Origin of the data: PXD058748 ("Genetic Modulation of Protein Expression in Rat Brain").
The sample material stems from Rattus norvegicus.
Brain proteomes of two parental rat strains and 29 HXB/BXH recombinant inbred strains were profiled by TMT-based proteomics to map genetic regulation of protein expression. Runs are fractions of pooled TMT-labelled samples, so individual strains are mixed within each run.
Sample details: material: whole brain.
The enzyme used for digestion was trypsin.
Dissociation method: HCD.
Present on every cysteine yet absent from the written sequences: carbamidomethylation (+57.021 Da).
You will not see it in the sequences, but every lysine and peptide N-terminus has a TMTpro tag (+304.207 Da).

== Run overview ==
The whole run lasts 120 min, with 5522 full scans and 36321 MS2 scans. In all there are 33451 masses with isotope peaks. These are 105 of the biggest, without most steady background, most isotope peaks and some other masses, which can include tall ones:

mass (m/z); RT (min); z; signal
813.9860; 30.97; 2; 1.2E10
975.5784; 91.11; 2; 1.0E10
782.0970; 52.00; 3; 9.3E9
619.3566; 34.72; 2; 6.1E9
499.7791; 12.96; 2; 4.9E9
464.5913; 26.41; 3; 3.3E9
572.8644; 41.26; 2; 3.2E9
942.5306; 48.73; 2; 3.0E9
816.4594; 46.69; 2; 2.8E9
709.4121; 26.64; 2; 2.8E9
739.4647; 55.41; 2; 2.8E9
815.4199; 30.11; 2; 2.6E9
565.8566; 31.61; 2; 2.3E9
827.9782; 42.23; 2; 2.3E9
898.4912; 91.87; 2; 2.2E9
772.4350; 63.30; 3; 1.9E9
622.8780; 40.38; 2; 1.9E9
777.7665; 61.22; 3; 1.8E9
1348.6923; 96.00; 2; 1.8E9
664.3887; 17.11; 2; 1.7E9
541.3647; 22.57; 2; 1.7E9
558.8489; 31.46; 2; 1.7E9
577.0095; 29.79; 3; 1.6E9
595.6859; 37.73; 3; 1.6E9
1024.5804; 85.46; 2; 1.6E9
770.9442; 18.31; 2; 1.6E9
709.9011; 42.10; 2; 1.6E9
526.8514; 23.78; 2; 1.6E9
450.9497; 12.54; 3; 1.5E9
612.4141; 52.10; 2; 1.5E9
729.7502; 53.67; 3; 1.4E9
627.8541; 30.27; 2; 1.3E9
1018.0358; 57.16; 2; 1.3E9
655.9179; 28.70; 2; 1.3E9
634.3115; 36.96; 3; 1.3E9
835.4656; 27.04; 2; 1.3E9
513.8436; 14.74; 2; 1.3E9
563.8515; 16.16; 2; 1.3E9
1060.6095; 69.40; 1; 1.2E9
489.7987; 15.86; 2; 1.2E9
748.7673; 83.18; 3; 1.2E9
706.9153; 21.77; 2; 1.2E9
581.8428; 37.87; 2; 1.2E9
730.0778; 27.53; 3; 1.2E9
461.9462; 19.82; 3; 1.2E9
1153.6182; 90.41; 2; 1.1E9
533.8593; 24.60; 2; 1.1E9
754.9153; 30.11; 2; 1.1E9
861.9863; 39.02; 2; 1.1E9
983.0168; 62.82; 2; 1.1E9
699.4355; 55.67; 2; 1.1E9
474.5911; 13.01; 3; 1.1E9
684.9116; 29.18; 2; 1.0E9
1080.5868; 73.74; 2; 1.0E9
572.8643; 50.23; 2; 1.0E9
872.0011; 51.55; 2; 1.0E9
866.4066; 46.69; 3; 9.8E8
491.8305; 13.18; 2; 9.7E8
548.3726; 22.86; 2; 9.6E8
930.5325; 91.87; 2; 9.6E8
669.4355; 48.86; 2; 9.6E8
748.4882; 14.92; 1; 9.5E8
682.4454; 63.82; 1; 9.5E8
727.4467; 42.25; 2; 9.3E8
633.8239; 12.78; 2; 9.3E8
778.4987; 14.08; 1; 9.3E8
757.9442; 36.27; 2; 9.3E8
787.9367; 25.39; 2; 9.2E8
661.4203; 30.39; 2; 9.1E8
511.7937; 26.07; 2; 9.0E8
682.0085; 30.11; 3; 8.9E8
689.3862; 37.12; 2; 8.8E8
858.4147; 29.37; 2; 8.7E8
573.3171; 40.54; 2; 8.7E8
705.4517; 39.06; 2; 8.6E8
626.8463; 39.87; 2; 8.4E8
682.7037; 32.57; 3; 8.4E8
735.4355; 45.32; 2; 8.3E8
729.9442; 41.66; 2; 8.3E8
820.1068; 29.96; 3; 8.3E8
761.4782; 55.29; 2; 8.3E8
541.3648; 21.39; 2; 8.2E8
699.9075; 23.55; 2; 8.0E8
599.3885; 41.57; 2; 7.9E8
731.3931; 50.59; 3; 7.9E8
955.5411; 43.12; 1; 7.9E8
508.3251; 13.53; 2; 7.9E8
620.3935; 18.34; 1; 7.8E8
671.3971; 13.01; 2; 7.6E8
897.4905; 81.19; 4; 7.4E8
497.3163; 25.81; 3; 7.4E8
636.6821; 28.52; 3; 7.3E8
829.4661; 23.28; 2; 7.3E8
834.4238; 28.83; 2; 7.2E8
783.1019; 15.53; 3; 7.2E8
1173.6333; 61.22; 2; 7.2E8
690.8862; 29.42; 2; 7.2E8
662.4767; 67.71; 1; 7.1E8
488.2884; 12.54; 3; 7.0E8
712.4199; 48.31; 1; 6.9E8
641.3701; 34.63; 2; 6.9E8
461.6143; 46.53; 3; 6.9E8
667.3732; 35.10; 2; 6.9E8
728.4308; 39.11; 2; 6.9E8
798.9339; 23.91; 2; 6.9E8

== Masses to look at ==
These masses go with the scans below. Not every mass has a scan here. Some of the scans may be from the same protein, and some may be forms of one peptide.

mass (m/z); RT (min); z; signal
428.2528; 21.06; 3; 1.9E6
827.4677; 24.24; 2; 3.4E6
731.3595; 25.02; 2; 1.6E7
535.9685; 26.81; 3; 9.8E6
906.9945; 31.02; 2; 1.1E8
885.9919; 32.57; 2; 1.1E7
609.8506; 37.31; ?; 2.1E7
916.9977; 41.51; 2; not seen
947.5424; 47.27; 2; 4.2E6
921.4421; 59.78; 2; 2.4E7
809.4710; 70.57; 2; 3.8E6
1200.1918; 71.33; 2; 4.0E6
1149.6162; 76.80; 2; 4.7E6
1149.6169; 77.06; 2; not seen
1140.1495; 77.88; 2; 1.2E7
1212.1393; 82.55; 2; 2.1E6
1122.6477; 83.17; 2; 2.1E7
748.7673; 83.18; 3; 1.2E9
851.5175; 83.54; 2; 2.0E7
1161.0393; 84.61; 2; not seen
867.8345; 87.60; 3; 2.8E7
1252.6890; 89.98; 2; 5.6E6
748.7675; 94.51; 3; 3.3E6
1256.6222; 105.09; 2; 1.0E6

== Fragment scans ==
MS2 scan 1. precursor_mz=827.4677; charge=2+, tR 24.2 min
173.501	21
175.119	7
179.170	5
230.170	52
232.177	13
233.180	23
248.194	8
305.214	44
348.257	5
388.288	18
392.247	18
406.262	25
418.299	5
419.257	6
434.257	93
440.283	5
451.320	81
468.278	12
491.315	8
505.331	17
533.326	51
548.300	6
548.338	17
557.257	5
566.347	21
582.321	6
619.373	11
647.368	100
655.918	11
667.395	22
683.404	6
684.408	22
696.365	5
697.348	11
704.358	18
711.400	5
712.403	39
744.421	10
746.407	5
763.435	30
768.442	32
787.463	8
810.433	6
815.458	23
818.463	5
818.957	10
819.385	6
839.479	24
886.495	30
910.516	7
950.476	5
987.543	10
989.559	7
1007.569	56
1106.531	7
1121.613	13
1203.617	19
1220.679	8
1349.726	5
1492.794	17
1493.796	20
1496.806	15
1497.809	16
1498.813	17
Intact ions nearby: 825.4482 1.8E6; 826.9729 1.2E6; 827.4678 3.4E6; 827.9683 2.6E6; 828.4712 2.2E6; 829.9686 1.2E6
Potential peptides:
1. EVNPAATTDK: 99%
Source protein: Ras association domain-containing protein 5 (Rassf5, O35141)
Peak annotations: intact tag at 305.214; a1 at 406.262; b1 at 434.257; y1 at 451.320; a2 at 505.331; b2 at 533.326; y2-H2O at 548.338; int(PAATTD) at 557.257; y2 at 566.347; a3 at 619.373; b3 at 647.368; y3 at 667.395; b4 at 744.421; y4 at 768.442; a5 at 787.463; b5 at 815.458; p-H2O^2 at 818.463; p-NH3^2 at 818.957; y5 at 839.479; b6 at 886.495; y6 at 910.516; b7 at 987.543; y7-H2O at 989.559; y7 at 1007.569; y8 at 1121.613; b9 at 1203.617; y9 at 1220.679

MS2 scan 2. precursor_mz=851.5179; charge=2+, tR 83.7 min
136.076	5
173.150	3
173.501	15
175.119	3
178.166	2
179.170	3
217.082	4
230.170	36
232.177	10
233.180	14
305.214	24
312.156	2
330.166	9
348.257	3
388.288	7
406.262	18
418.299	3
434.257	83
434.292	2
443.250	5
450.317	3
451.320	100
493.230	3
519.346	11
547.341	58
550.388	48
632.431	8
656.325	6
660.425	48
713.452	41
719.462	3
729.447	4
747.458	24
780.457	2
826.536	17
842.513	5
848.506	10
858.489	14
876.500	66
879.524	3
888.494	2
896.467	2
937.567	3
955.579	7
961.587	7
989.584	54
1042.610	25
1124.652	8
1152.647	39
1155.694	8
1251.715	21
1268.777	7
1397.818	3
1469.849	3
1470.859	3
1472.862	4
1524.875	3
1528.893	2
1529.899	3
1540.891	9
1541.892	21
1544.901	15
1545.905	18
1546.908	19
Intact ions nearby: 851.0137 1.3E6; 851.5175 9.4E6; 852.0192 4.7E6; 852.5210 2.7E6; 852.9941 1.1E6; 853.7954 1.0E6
Potential peptides:
1. ELLSELYVK: 99%
Source protein: Phosphorylase b kinase regulatory subunit alpha, skeletal muscle isoform (Phka1, Q64649)
Peak annotations: imm. Y at 136.076; int(SE) at 217.082; intact tag at 305.214; int(LSE-H2O) at 312.156; int(LSE) at 330.166; a1 at 406.262; b1 at 434.257; y1-NH3 at 434.292; int(LLSE) at 443.250; y1 at 451.320; int(SELY) at 493.230; a2 at 519.346; b2 at 547.341; y2 at 550.388; a3 at 632.431; b3 at 660.425; y3 at 713.452; a4 at 719.462; b4-H2O at 729.447; b4 at 747.458; y4 at 826.536; p-H2O^2 at 842.513; a5 at 848.506; b5-H2O at 858.489; b5 at 876.500; y5-H2O at 937.567; y5 at 955.579; a6 at 961.587; b6 at 989.584; y6 at 1042.610; a7 at 1124.652; b7 at 1152.647; y7 at 1155.694; b8 at 1251.715; y8 at 1268.777

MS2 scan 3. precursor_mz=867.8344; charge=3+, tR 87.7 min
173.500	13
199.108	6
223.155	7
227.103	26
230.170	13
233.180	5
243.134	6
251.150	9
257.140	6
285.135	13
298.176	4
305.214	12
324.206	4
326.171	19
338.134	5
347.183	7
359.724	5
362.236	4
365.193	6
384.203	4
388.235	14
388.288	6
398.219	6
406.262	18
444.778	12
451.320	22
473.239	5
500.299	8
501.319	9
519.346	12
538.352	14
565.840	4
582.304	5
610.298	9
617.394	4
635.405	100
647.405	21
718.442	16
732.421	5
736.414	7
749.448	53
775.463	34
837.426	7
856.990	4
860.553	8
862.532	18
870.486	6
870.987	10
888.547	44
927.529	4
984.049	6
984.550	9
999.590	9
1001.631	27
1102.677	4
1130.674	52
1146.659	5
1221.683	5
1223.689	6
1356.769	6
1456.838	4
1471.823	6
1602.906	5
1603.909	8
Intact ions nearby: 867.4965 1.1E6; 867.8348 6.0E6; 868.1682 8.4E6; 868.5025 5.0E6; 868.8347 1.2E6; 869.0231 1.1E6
Potential peptides:
1. TLQAGLLEPEVFHLNPSK: 99%
Source protein: Carnitine O-palmitoyltransferase 2, mitochondrial (Cpt2, P18886)
Peak annotations: int(EP-CO) at 199.108; int(HL-CO) at 223.155; int(EP) at 227.103; int(LE) at 243.134; int(HL) at 251.150; int(FH-CO) at 257.140; int(FH) at 285.135; intact tag at 305.214; int(PEV) at 326.171; int(HLN) at 365.193; int(VFH) at 384.203; int(FHL) at 398.219; b1 at 406.262; y1 at 451.320; int(PEVF) at 473.239; y6^2 at 500.299; b2 at 519.346; y2 at 538.352; int(PEVFH) at 610.298; y3-H2O at 617.394; y3 at 635.405; b3 at 647.405; b4 at 718.442; y4-NH3 at 732.421; y10^2 at 736.414; y4 at 749.448; b5 at 775.463; a6 at 860.553; y5 at 862.532; b13^2 at 870.486; b13^2 iso1 at 870.987; b6 at 888.547; b15^2 at 984.049; b15^2 iso1 at 984.550; y6 at 999.590; b7 at 1001.631; a8 at 1102.677; b8 at 1130.674; y7 at 1146.659; b10 at 1356.769; y10 at 1471.823; b12 at 1602.906; b12 iso1 at 1603.909

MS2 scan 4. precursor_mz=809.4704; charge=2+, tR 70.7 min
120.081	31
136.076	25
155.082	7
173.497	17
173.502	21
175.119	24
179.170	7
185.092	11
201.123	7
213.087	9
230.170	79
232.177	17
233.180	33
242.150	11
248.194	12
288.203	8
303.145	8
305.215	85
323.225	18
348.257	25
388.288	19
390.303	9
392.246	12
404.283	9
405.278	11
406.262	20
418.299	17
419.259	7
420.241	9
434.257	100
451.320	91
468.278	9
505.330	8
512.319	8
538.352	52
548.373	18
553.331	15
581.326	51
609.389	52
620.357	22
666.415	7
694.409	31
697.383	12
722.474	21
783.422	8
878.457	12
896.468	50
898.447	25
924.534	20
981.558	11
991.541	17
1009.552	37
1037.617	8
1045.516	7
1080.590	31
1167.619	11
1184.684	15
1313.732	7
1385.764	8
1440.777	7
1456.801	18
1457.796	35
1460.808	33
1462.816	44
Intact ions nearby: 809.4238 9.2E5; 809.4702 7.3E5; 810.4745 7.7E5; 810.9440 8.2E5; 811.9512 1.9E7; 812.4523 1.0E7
Potential peptides:
1. EFLDSLASK: 99%
Source protein: Glutamine-rich 1 (Qrich1, A0A8I6AW46)
Peak annotations: imm. F at 120.081; int(SL) at 201.123; intact tag at 305.215; a1 at 406.262; b1 at 434.257; y1 at 451.320; y2 at 538.352; a2 at 553.331; b2 at 581.326; y3 at 609.389; a3 at 666.415; b3 at 694.409; y4 at 722.474; b5-H2O at 878.457; b5 at 896.468; y6 at 924.534; a6 at 981.558; b6-H2O at 991.541; b6 at 1009.552; y7 at 1037.617; b7 at 1080.590; b8 at 1167.619; y8 at 1184.684

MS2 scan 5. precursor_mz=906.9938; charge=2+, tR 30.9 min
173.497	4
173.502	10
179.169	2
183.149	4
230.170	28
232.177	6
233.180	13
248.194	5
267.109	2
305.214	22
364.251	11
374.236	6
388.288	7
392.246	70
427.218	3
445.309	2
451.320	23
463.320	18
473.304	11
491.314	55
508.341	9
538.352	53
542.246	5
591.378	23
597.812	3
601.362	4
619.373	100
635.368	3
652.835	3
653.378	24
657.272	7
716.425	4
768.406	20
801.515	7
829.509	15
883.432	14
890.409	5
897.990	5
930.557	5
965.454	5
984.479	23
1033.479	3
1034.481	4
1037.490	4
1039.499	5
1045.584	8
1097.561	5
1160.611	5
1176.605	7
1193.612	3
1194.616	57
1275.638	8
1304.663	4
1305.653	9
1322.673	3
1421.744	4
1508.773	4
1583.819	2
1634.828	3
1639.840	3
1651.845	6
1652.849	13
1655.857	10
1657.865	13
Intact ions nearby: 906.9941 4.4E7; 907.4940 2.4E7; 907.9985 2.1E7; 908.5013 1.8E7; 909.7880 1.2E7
Potential peptides:
1. SVQPLTDDDSK: 99%
Source protein: Dual specificity calcium/calmodulin-dependent 3',5'-cyclic nucleotide phosphodiesterase 1B (Pde1b, Q01066)
Peak annotations: intact tag at 305.214; a1 at 364.251; b1 at 392.246; int(PLTD) at 427.218; y1 at 451.320; a2 at 463.320; b2-H2O at 473.304; b2 at 491.314; y2 at 538.352; int(PLTDD) at 542.246; a3 at 591.378; y8^2 at 597.812; b3-H2O at 601.362; b3 at 619.373; y3-H2O at 635.368; y9-H2O^2 at 652.835; y3 at 653.378; int(PLTDDD) at 657.272; b4 at 716.425; y4 at 768.406; a5 at 801.515; b5 at 829.509; y5 at 883.432; p-H2O^2 at 897.990; b6 at 930.557; y6 at 984.479; b7 at 1045.584; y7 at 1097.561; b8 at 1160.611; y8-H2O at 1176.605; y8 at 1194.616; b9 at 1275.638; y9-H2O at 1304.663; y9-NH3 at 1305.653; y9 at 1322.673; y10 at 1421.744

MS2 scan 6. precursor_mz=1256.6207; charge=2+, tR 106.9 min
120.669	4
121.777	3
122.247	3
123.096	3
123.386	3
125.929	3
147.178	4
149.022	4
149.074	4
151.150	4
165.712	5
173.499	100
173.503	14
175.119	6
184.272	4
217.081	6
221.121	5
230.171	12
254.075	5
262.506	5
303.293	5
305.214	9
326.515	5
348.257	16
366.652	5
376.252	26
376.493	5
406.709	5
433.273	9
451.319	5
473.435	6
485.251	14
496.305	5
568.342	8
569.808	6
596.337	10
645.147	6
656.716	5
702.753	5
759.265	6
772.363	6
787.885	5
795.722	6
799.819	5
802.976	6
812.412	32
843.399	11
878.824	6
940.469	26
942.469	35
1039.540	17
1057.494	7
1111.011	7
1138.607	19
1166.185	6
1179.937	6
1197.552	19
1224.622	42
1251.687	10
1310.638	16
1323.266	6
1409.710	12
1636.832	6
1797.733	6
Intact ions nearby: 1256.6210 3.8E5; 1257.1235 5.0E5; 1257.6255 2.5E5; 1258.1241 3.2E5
Potential peptides:
1. AGYTDQVVIGM(ox)DVAASEFYR: 99%
Source protein: Alpha-enolase (Eno1, P04764)
Peak annotations: y1 at 175.119; intact tag at 305.214; a1 at 348.257; b1 at 376.252; b2 at 433.273; y3 at 485.251; a3 at 568.342; b3 at 596.337; y6 at 772.363; b5 at 812.412; y7 at 843.399; b6 at 940.469; y8 at 942.469; b7 at 1039.540; y9 at 1057.494; b8 at 1138.607; y11-CH4SO at 1197.552; p-CH4SO^2 at 1224.622; b9 at 1251.687; y12-CH4SO at 1310.638; y13-CH4SO at 1409.710; y15-CH4SO at 1636.832

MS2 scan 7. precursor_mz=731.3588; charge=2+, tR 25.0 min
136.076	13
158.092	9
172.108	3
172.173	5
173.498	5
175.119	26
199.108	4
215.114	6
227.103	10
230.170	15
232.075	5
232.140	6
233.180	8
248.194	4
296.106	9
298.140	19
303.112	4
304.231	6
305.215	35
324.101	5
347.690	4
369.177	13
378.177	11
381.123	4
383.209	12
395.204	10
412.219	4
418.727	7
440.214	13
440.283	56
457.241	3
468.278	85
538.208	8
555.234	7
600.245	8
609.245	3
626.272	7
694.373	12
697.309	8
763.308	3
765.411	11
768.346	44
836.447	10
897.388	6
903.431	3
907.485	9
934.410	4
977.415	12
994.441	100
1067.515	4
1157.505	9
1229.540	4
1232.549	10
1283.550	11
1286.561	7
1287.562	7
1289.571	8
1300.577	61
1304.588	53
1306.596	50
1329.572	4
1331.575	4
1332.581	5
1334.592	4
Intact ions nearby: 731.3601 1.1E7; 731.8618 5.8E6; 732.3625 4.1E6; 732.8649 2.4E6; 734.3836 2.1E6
Potential peptides:
1. YPEAAACYGR: 99%
Source protein: E3 ubiquitin-protein ligase CHIP (Stub1, A6HD62)
Peak annotations: imm. Y at 136.076; y1-NH3 at 158.092; y1 at 175.119; int(PE-CO) at 199.108; y2-NH3 at 215.114; int(PE) at 227.103; int(AC) at 232.075; y2 at 232.140; int(CY-CO) at 296.106; int(PEA) at 298.140; int(AAC) at 303.112; intact tag at 305.215; int(CY) at 324.101; int(PEAA) at 369.177; y3-NH3 at 378.177; int(CYG) at 381.123; y3 at 395.204; int(PEAAA) at 440.214; a1 at 440.283; b1 at 468.278; y4-NH3 at 538.208; y4 at 555.234; int(PEAAAC) at 600.245; y5-NH3 at 609.245; y5 at 626.272; b3 at 694.373; y6 at 697.309; b4 at 765.411; y7 at 768.346; b5 at 836.447; y8 at 897.388; b6 at 907.485; y9-NH3 at 977.415; y9 at 994.441; b7 at 1067.515

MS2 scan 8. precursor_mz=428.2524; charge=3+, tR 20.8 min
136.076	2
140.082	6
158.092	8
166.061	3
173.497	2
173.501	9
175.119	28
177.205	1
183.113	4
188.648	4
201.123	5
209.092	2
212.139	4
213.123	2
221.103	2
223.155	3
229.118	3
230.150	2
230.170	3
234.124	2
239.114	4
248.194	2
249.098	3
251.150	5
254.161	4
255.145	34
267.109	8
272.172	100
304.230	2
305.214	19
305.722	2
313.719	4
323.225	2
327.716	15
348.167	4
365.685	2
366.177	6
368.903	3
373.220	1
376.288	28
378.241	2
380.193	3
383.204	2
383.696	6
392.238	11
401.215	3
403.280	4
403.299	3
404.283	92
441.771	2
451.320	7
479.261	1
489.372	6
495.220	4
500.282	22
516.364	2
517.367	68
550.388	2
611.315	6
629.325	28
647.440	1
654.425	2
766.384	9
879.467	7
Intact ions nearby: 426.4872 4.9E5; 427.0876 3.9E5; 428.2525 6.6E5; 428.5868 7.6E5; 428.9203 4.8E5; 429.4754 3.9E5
Potential peptides:
1. VLHEVEPR: 99%
Source protein: DNA repair endonuclease XPF (Ercc4, D3ZT95)
Peak annotations: y1-NH3 at 158.092; y1 at 175.119; int(EV-CO) at 201.123; int(LH-CO) at 223.155; int(EV) at 229.118; int(HE-CO) at 239.114; int(HE-H2O) at 249.098; int(LH) at 251.150; y2-H2O at 254.161; y2-NH3 at 255.145; int(HE) at 267.109; y2 at 272.172; intact tag at 305.214; b3^2 at 327.716; int(HEV-H2O) at 348.167; int(HEV) at 366.177; a1 at 376.288; int(LHE) at 380.193; y3-H2O at 383.204; y6^2 at 383.696; b4^2 at 392.238; y3 at 401.215; b1 at 404.283; b5^2 at 441.771; int(LHEV) at 479.261; a2 at 489.372; int(HEVE) at 495.220; y4 at 500.282; b2 at 517.367; y5-H2O at 611.315; y5 at 629.325; b3 at 654.425; y6 at 766.384; y7 at 879.467

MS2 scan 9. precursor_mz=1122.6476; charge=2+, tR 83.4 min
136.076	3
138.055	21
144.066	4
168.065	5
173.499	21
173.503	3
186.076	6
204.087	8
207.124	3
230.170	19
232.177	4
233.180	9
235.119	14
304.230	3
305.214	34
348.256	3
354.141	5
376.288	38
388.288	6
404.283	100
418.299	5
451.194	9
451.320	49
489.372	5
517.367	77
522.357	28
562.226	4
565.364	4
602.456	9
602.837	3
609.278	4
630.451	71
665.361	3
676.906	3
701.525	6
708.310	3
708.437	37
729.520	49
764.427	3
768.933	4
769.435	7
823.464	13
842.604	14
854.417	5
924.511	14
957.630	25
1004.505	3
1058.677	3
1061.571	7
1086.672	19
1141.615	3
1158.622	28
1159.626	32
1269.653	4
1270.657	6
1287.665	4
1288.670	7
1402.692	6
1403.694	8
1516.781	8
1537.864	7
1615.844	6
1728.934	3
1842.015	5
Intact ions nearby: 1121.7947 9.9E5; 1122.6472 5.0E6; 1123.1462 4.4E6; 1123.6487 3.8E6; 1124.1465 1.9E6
Potential peptides:
1. VLLVIDEPHTDWAK: 99%
Source protein: Synapsin-1 (Syn1, P09951)
Peak annotations: int(PH-CO) at 207.124; int(PH) at 235.119; intact tag at 305.214; int(HTD) at 354.141; a1 at 376.288; b1 at 404.283; int(PHTD) at 451.194; y1 at 451.320; a2 at 489.372; b2 at 517.367; y2 at 522.357; a3 at 602.456; b3 at 630.451; a4 at 701.525; int(PHTDWA) at 708.310; y3 at 708.437; b4 at 729.520; b11^2 at 768.933; y4 at 823.464; b5 at 842.604; y5 at 924.511; b6 at 957.630; a7 at 1058.677; y6 at 1061.571; b7 at 1086.672; y7 at 1158.622; y7 iso1 at 1159.626; y8-H2O at 1269.653; y8-H2O iso1 at 1270.657; y8 at 1287.665; y9 at 1402.692; y9 iso1 at 1403.694

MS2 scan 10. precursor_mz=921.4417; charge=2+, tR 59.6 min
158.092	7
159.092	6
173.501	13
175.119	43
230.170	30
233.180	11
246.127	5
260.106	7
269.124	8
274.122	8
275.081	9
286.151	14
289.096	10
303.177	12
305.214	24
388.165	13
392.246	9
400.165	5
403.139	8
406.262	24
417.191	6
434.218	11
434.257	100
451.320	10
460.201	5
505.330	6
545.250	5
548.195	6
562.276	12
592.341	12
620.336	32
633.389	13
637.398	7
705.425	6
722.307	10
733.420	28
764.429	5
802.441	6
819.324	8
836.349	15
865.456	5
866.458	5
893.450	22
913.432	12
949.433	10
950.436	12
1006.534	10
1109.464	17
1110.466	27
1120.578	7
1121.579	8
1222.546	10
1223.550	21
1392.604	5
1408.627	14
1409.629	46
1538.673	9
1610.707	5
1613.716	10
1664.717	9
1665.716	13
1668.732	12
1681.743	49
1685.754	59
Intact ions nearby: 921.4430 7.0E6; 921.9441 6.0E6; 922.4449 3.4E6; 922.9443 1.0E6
Potential peptides:
1. EWLCLNCQMQR: 99%
Source protein: Protein piccolo (Pclo, Q9JKS6) (or a close relative)
Peak annotations: y1-NH3 at 158.092; imm. W at 159.092; y1 at 175.119; int(LC-CO) at 246.127; int(QM) at 260.106; int(LC) at 274.122; int(NC) at 275.081; y2-NH3 at 286.151; int(CQ) at 289.096; y2 at 303.177; intact tag at 305.214; int(CLN) at 388.165; int(NCQ) at 403.139; a1 at 406.262; y3-NH3 at 417.191; y3 at 434.218; b1 at 434.257; int(WLC) at 460.201; y4-NH3 at 545.250; int(CLNC) at 548.195; y4 at 562.276; a2 at 592.341; b2 at 620.336; a3 at 705.425; y5 at 722.307; b3 at 733.420; y6-NH3 at 819.324; y6 at 836.349; a4 at 865.456; a4 iso1 at 866.458; b4 at 893.450; y7 at 949.433; y7 iso1 at 950.436; b5 at 1006.534; y8 at 1109.464; b6 at 1120.578; b6 iso1 at 1121.579; y9 at 1222.546; y10 at 1408.627

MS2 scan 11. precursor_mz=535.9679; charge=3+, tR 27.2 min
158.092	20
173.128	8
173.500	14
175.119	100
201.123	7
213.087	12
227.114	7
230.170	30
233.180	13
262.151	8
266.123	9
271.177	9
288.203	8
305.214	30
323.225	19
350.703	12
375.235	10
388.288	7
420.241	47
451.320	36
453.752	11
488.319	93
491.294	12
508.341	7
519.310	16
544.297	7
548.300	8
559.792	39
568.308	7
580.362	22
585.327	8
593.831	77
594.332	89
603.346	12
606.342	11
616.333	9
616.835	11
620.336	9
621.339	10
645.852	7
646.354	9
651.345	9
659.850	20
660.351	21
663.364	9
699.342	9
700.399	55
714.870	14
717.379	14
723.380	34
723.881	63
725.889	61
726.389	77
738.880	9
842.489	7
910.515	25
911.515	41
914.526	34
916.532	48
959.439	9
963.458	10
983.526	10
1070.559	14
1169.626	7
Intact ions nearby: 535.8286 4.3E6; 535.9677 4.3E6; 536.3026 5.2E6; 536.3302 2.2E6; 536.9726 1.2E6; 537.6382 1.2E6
Potential peptides:
1. DVSGSRPDLSLR: 99%
Source protein: Glutaminyl-peptide cyclotransferase (Qpct, D4AC85)
Peak annotations: y1-NH3 at 158.092; int(LS-CO) at 173.128; y1 at 175.119; int(LS) at 201.123; int(PD) at 213.087; y2-NH3 at 271.177; y2 at 288.203; intact tag at 305.214; y6^2 at 350.703; y3 at 375.235; b1 at 420.241; b6^2 at 453.752; y4 at 488.319; b2 at 519.310; y10^2 at 544.297; b8^2 at 559.792; y11^2 at 593.831; y11^2 iso1 at 594.332; y5 at 603.346; b3 at 606.342; b9^2 at 616.333; b9^2 iso1 at 616.835; b10^2 at 659.850; b10^2 iso1 at 660.351; b4 at 663.364; y6 at 700.399; y9-NH3 at 983.526; y10-NH3 at 1070.559; y11-NH3 at 1169.626

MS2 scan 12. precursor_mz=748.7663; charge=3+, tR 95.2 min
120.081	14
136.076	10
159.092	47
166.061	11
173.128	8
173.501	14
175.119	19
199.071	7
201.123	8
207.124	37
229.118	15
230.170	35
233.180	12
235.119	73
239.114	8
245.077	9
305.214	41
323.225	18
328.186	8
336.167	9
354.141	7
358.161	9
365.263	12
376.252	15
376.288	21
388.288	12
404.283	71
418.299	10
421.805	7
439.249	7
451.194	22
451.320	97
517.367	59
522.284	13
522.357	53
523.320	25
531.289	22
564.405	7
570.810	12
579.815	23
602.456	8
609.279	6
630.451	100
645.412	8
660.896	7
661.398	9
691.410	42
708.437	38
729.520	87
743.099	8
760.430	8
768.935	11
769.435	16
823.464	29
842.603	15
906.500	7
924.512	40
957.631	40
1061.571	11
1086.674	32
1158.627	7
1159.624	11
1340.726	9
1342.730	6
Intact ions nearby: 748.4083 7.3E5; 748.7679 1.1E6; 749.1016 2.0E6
The same neutral mass as scan 9, in a different charge state, but 12 min later. The peaks in common include that scan's b11^2, y1, y2, y3, y4, y5, y6 and y7.
Potential peptides:
1. VLLVIDEPHTDWAK: 99%
Source protein: Synapsin-1 (Syn1, P09951)
Peak annotations: imm. W at 159.092; int(ID-CO) at 201.123; int(PH-CO) at 207.124; int(ID) at 229.118; int(PH) at 235.119; int(HT) at 239.114; int(DE) at 245.077; intact tag at 305.214; int(VID) at 328.186; int(PHT) at 336.167; int(HTD) at 354.141; int(IDE) at 358.161; a1 at 376.288; b1 at 404.283; int(PHTD) at 451.194; y1 at 451.320; b2 at 517.367; y6-H2O^2 at 522.284; y2 at 522.357; y6^2 at 531.289; y7-H2O^2 at 570.810; y7^2 at 579.815; a3 at 602.456; b3 at 630.451; b9^2 at 660.896; b9^2 iso1 at 661.398; y3-NH3 at 691.410; y3 at 708.437; b4 at 729.520; p-NH3^3 at 743.099; b11^2 at 768.935; b11^2 iso1 at 769.435; y4 at 823.464; b5 at 842.603; y5-H2O at 906.500; y5 at 924.512; b6 at 957.631; y6 at 1061.571; b7 at 1086.674; y7 at 1158.627

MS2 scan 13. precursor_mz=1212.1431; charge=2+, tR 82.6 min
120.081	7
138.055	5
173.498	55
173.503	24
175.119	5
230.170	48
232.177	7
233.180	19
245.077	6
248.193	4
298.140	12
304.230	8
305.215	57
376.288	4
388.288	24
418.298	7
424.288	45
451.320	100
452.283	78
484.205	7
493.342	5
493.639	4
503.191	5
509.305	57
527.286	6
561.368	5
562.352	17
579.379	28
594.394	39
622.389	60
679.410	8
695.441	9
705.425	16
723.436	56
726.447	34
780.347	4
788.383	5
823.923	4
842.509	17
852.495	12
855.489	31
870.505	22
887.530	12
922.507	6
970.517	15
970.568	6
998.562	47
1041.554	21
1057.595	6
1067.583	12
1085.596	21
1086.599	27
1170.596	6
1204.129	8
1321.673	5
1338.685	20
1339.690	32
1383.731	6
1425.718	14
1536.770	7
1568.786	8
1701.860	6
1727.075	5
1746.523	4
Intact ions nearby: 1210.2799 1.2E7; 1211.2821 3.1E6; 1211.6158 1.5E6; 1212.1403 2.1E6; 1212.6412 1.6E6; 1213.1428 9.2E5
Potential peptides:
1. FGLTFQSPAEADEFQK: 99%
Source protein: Sprouty-related, EVH1 domain containing 3 (Spred3, A0ABK0LXY1)
Peak annotations: imm. F at 120.081; int(DE) at 245.077; int(PAE) at 298.140; intact tag at 305.215; a1 at 424.288; y1 at 451.320; b1 at 452.283; int(PAEAD) at 484.205; b2 at 509.305; y2-H2O at 561.368; y2-NH3 at 562.352; y2 at 579.379; a3 at 594.394; b3 at 622.389; a4 at 695.441; b4-H2O at 705.425; b4 at 723.436; y3 at 726.447; a5 at 842.509; b5-H2O at 852.495; y4 at 855.489; b5 at 870.505; y5 at 970.517; a6 at 970.568; b6 at 998.562; y6 at 1041.554; a7 at 1057.595; b7-H2O at 1067.583; b7 at 1085.596; b7 iso1 at 1086.599; y7 at 1170.596; y9 at 1338.685; y9 iso1 at 1339.690; y10 at 1425.718; b12 at 1568.786

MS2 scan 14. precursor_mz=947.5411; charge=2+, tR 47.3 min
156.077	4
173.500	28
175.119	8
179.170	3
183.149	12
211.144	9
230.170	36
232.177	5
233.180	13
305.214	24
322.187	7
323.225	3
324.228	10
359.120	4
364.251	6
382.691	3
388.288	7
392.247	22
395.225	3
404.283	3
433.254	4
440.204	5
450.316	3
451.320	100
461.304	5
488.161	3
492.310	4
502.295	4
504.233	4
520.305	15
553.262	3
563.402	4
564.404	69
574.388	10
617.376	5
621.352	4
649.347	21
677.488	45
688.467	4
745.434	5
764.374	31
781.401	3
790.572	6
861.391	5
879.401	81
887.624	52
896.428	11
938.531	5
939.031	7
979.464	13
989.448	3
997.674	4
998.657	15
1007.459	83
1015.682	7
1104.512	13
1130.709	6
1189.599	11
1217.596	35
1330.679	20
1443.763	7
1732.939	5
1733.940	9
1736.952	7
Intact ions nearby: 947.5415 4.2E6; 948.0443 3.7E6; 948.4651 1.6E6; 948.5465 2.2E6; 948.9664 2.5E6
Potential peptides:
1. SQEDDQPIIIK: 99%
Source protein: Biorientation of chromosomes in cell division 1-like 1 (Bod1l1, M0RC54)
Peak annotations: int(PI-CO) at 183.149; int(PI) at 211.144; intact tag at 305.214; int(PII) at 324.228; int(DDQ) at 359.120; a1 at 364.251; b1 at 392.247; y1 at 451.320; int(QEDD) at 488.161; a2 at 492.310; b2-H2O at 502.295; b2 at 520.305; y2 at 564.404; a3 at 621.352; b3 at 649.347; y3 at 677.488; b4 at 764.374; y4 at 790.572; b5-H2O at 861.391; b5 at 879.401; y5 at 887.624; p-H2O^2 at 938.531; p-NH3^2 at 939.031; a6 at 979.464; b6-H2O at 989.448; y6-NH3 at 998.657; b6 at 1007.459; y6 at 1015.682; b7 at 1104.512; y7 at 1130.709; a8 at 1189.599; b8 at 1217.596; b9 at 1330.679; b10 at 1443.763

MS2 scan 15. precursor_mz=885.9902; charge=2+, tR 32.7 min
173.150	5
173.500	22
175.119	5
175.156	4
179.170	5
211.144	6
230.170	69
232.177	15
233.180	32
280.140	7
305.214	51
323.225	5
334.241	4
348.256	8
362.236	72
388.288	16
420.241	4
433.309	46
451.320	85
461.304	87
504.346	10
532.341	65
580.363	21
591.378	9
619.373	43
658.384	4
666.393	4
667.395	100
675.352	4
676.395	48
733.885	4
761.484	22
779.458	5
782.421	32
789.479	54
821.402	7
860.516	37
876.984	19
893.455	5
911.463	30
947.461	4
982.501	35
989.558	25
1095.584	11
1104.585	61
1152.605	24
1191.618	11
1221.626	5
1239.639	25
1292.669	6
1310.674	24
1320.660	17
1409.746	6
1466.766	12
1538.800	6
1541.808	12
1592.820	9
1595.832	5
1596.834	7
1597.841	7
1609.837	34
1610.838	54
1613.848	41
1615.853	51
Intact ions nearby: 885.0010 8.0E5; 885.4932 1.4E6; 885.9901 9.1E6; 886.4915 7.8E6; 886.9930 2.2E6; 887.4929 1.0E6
Potential peptides:
1. GVASGLAEDSEK: 99%
Source protein: Neuron navigator 3 (Nav3, A0A8I6ANV3)
Peak annotations: intact tag at 305.214; a1 at 334.241; b1 at 362.236; a2 at 433.309; y1 at 451.320; b2 at 461.304; a3 at 504.346; b3 at 532.341; y2 at 580.363; a4 at 591.378; b4 at 619.373; b5-H2O at 658.384; y3 at 667.395; b5 at 676.395; a6 at 761.484; y4 at 782.421; b6 at 789.479; b7 at 860.516; p-H2O^2 at 876.984; y5-H2O at 893.455; y5 at 911.463; y6 at 982.501; b8 at 989.558; y7 at 1095.584; b9 at 1104.585; y8 at 1152.605; b10 at 1191.618; y9-H2O at 1221.626; y9 at 1239.639; y10-H2O at 1292.669; y10 at 1310.674; b11 at 1320.660; y11 at 1409.746

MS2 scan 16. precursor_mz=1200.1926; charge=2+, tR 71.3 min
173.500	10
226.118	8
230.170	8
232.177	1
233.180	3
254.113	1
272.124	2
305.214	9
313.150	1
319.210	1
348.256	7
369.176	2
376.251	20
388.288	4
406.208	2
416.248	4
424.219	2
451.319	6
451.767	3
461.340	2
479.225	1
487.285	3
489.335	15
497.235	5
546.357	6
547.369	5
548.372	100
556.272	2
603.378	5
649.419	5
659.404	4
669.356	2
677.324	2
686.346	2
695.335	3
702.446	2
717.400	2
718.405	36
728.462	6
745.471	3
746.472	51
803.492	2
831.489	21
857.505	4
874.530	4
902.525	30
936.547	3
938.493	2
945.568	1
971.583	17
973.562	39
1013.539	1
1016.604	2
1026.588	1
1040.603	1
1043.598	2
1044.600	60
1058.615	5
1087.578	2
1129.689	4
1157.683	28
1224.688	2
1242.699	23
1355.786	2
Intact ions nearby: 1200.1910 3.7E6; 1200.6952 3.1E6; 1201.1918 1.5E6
Potential peptides:
1. ALGGDLAAAIPSSPQPTPK: 99%
Source protein: Protein piccolo (Pclo, Q9JKS6)
Peak annotations: int(PQ) at 226.118; int(PSS-H2O) at 254.113; int(PSS) at 272.124; intact tag at 305.214; int(SPQ) at 313.150; a1 at 348.256; int(PSSP) at 369.176; b1 at 376.251; int(PQPT) at 424.219; y1 at 451.319; a2 at 461.340; b2 at 489.335; int(PSSPQ) at 497.235; b3 at 546.357; y2 at 548.372; b4 at 603.378; y3 at 649.419; b5 at 718.405; y4-H2O at 728.462; y4 at 746.472; a6 at 803.492; b6 at 831.489; y5-NH3 at 857.505; y5 at 874.530; b7 at 902.525; a8 at 945.568; y6 at 971.583; b8 at 973.562; a9 at 1016.604; b9-H2O at 1026.588; y7-H2O at 1040.603; b9 at 1044.600; y7 at 1058.615; a10 at 1129.689; b10 at 1157.683; y9-H2O at 1224.688; y9 at 1242.699; y10 at 1355.786

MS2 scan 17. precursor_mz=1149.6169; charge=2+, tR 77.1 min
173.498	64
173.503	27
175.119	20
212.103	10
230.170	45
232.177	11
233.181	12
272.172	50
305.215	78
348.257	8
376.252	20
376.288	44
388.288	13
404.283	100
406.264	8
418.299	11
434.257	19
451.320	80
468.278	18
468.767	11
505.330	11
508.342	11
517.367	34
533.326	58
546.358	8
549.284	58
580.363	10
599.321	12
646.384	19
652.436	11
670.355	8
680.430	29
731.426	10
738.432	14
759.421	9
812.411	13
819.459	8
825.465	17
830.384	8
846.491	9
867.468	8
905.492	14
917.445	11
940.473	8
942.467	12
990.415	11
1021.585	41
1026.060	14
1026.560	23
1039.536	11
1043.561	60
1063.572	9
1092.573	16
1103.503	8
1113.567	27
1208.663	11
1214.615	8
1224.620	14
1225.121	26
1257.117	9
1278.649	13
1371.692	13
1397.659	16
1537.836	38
Potential peptides:
1. VEPSTSWWPVSSAEK: 98%
Source protein: Integrin alpha-7 (Itga7, Q63258)
Peak annotations: intact tag at 305.215; a1 at 376.288; b1 at 404.283; y1 at 451.320; a2 at 505.330; b2 at 533.326; y2 at 580.363; y4 at 738.432; y5 at 825.465; b6 at 905.492; y7 at 1021.585

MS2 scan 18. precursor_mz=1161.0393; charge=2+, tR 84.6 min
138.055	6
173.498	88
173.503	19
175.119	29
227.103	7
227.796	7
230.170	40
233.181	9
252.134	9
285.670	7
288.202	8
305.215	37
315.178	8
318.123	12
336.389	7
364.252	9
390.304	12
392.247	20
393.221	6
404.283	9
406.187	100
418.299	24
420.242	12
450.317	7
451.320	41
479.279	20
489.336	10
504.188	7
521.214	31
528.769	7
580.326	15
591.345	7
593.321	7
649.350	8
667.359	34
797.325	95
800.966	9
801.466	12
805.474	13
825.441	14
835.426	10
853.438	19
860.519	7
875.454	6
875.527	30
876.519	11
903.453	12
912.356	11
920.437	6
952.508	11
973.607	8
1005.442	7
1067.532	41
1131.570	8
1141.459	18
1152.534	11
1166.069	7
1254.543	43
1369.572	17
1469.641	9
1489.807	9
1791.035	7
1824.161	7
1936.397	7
Potential peptides:
1. SSTSWVDITQDFEDACR: 99%
Source protein: N-alpha-acetyltransferase 35, NatC auxiliary subunit (Naa35, Q6DKG0)
Peak annotations: y1 at 175.119; intact tag at 305.215; y2-NH3 at 318.123; a1 at 364.252; b1 at 392.247; y3 at 406.187; b2 at 479.279; y4-NH3 at 504.188; y4 at 521.214; b3 at 580.326; b4-H2O at 649.350; b4 at 667.359; y6 at 797.325; a5 at 825.441; b5-H2O at 835.426; b5 at 853.438; y7 at 912.356; b6 at 952.508; b7 at 1067.532; y9 at 1141.459; p-NH3^2 at 1152.534; y10 at 1254.543; y11 at 1369.572

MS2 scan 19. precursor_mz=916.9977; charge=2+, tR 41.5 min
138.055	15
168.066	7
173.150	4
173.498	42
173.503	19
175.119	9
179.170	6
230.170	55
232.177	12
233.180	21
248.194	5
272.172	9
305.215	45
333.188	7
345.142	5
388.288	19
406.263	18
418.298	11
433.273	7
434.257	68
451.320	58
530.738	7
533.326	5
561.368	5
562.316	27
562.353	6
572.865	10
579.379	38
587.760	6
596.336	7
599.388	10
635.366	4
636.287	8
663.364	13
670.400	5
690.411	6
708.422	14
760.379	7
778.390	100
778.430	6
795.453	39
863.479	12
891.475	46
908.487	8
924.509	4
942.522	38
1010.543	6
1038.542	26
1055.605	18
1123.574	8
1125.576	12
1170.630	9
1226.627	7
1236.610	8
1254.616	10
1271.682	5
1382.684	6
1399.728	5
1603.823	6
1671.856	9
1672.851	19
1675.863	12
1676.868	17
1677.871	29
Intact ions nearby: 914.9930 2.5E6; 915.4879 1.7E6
Potential peptides:
1. EQTDIFSEQK: 99%
Source protein: Protein Mdm4 (Mdm4, Q5XIN1)
Peak annotations: intact tag at 305.215; int(QTD) at 345.142; a1 at 406.263; b1 at 434.257; y1 at 451.320; y2-H2O at 561.368; b2 at 562.316; y2-NH3 at 562.353; y2 at 579.379; a3 at 635.366; b3 at 663.364; y3-H2O at 690.411; y3 at 708.422; b4-H2O at 760.379; b4 at 778.390; y4-NH3 at 778.430; y4 at 795.453; a5 at 863.479; b5 at 891.475; p-NH3^2 at 908.487; y5-H2O at 924.509; y5 at 942.522; a6 at 1010.543; b6 at 1038.542; y6 at 1055.605; b7 at 1125.576; y7 at 1170.630; a8 at 1226.627; b8-H2O at 1236.610; b8 at 1254.616; y8 at 1271.682; b9 at 1382.684; y9 at 1399.728

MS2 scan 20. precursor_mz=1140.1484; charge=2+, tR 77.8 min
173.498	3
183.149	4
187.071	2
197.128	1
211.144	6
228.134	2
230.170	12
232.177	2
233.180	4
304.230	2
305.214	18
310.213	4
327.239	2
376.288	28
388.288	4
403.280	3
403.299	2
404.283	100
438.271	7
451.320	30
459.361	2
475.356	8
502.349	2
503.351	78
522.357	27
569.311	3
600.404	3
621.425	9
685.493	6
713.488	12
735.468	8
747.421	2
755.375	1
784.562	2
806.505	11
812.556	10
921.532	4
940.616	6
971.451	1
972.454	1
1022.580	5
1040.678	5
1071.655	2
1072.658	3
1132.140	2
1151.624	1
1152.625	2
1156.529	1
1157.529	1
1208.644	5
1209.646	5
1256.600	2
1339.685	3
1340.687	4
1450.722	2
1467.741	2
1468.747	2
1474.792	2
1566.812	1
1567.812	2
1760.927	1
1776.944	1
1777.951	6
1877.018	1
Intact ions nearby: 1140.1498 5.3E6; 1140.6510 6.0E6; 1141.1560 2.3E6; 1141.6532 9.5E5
Potential peptides:
1. VVPLVQMGETDANVAK: 99%
Source protein: Metabolism of cobalamin associated B (Mmab, A0ABK0L5G5)
Peak annotations: int(PL-CO) at 183.149; int(GE) at 187.071; int(VP) at 197.128; int(PL) at 211.144; int(VQ) at 228.134; intact tag at 305.214; int(VPL) at 310.213; a1 at 376.288; b1 at 404.283; int(PLVQ) at 438.271; y1 at 451.320; a2 at 475.356; b2 at 503.351; y2 at 522.357; int(PLVQM) at 569.311; b3 at 600.404; y3 at 621.425; a4 at 685.493; b4 at 713.488; y4 at 735.468; a5 at 784.562; y5 at 806.505; b5 at 812.556; y6 at 921.532; b6 at 940.616; y7 at 1022.580; b7 at 1071.655; y8 at 1151.624; y8 iso1 at 1152.625; y9 at 1208.644; y9 iso1 at 1209.646; y10 at 1339.685; y10 iso1 at 1340.687; y11-NH3 at 1450.722; y11 at 1467.741; y11 iso1 at 1468.747; y12 at 1566.812; y12 iso1 at 1567.812; y14 at 1776.944

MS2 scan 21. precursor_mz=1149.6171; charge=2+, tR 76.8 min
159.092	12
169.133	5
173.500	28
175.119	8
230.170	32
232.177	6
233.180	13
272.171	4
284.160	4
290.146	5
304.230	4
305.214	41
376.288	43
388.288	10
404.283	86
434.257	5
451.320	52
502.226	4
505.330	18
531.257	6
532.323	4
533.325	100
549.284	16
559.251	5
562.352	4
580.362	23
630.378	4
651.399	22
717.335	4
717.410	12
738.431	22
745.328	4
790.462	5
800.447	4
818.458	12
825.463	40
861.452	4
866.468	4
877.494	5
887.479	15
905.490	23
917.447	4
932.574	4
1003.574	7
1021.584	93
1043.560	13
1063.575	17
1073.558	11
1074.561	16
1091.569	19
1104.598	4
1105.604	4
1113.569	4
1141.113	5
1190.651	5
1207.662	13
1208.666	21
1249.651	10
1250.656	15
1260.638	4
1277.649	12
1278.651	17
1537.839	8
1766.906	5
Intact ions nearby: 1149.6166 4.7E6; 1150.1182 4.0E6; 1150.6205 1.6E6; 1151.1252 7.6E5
The same precursor as scan 17 and at about the same time. Shared peaks include scan 17's b1, b2, b6, y1, y2, y4, y5 and y7.
Potential peptides:
1. VEPSTSWWPVSSAEK: 99%
Source protein: Integrin alpha-7 (Itga7, Q63258)
Peak annotations: imm. W at 159.092; int(PVS) at 284.160; intact tag at 305.214; a1 at 376.288; b1 at 404.283; y1 at 451.320; a2 at 505.330; b2 at 533.325; int(PSTSW) at 559.251; y2-H2O at 562.352; y2 at 580.362; b3 at 630.378; y3 at 651.399; b4 at 717.410; y4 at 738.431; int(PSTSWW) at 745.328; a5 at 790.462; b5-H2O at 800.447; b5 at 818.458; y5 at 825.463; a6 at 877.494; b6-H2O at 887.479; b6 at 905.490; y7-H2O at 1003.574; y7 at 1021.584; a7 at 1063.575; b7-H2O at 1073.558; b7 at 1091.569; p-NH3^2 at 1141.113; y8 at 1207.662; a8 at 1249.651; a8 iso1 at 1250.656; b8 at 1277.649; b8 iso1 at 1278.651

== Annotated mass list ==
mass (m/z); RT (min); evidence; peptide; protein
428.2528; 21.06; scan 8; VLHEVEPR; Ercc4
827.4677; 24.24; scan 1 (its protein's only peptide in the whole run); EVNPAATTDK; Rassf5 (rests on one peptide)
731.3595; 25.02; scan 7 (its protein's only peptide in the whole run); YPEAAACYGR; Stub1 (rests on one peptide)
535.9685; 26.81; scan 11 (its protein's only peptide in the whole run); DVSGSRPDLSLR; Qpct (rests on one peptide)
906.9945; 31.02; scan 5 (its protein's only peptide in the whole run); SVQPLTDDDSK; Pde1b (rests on one peptide)
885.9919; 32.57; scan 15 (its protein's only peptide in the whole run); GVASGLAEDSEK; Nav3 (rests on one peptide)
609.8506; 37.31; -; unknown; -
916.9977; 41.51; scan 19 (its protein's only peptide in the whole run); EQTDIFSEQK; Mdm4 (rests on one peptide)
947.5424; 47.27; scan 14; SQEDDQPIIIK; Bod1l1
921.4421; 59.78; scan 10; EWLCLNCQMQR; Pclo (or a close relative)
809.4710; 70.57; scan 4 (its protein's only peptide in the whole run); EFLDSLASK; Qrich1 (rests on one peptide)
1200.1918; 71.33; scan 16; ALGGDLAAAIPSSPQPTPK; Pclo
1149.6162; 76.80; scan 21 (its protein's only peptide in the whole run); VEPSTSWWPVSSAEK; Itga7 (rests on one peptide)
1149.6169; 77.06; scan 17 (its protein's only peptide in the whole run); VEPSTSWWPVSSAEK; Itga7 (rests on one peptide)
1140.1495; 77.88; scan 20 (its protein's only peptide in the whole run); VVPLVQMGETDANVAK; Mmab (rests on one peptide)
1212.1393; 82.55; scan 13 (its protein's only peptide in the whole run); FGLTFQSPAEADEFQK; Spred3 (rests on one peptide)
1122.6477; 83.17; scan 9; VLLVIDEPHTDWAK; Syn1
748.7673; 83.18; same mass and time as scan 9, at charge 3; VLLVIDEPHTDWAK; Syn1
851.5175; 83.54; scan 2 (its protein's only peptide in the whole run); ELLSELYVK; Phka1 (rests on one peptide)
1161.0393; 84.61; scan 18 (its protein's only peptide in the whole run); SSTSWVDITQDFEDACR; Naa35 (rests on one peptide)
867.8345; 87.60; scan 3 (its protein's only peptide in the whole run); TLQAGLLEPEVFHLNPSK; Cpt2 (rests on one peptide)
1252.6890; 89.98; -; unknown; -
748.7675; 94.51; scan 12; VLLVIDEPHTDWAK; Syn1
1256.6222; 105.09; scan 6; AGYTDQVVIGM(ox)DVAASEFYR; Eno1

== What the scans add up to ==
- Scans 10 and 16: 2 peptides of Protein piccolo (Pclo, Q9JKS6). These scans cover residues 568-597 of its 5085 residues. 1 of the peptides could also come from a close relative.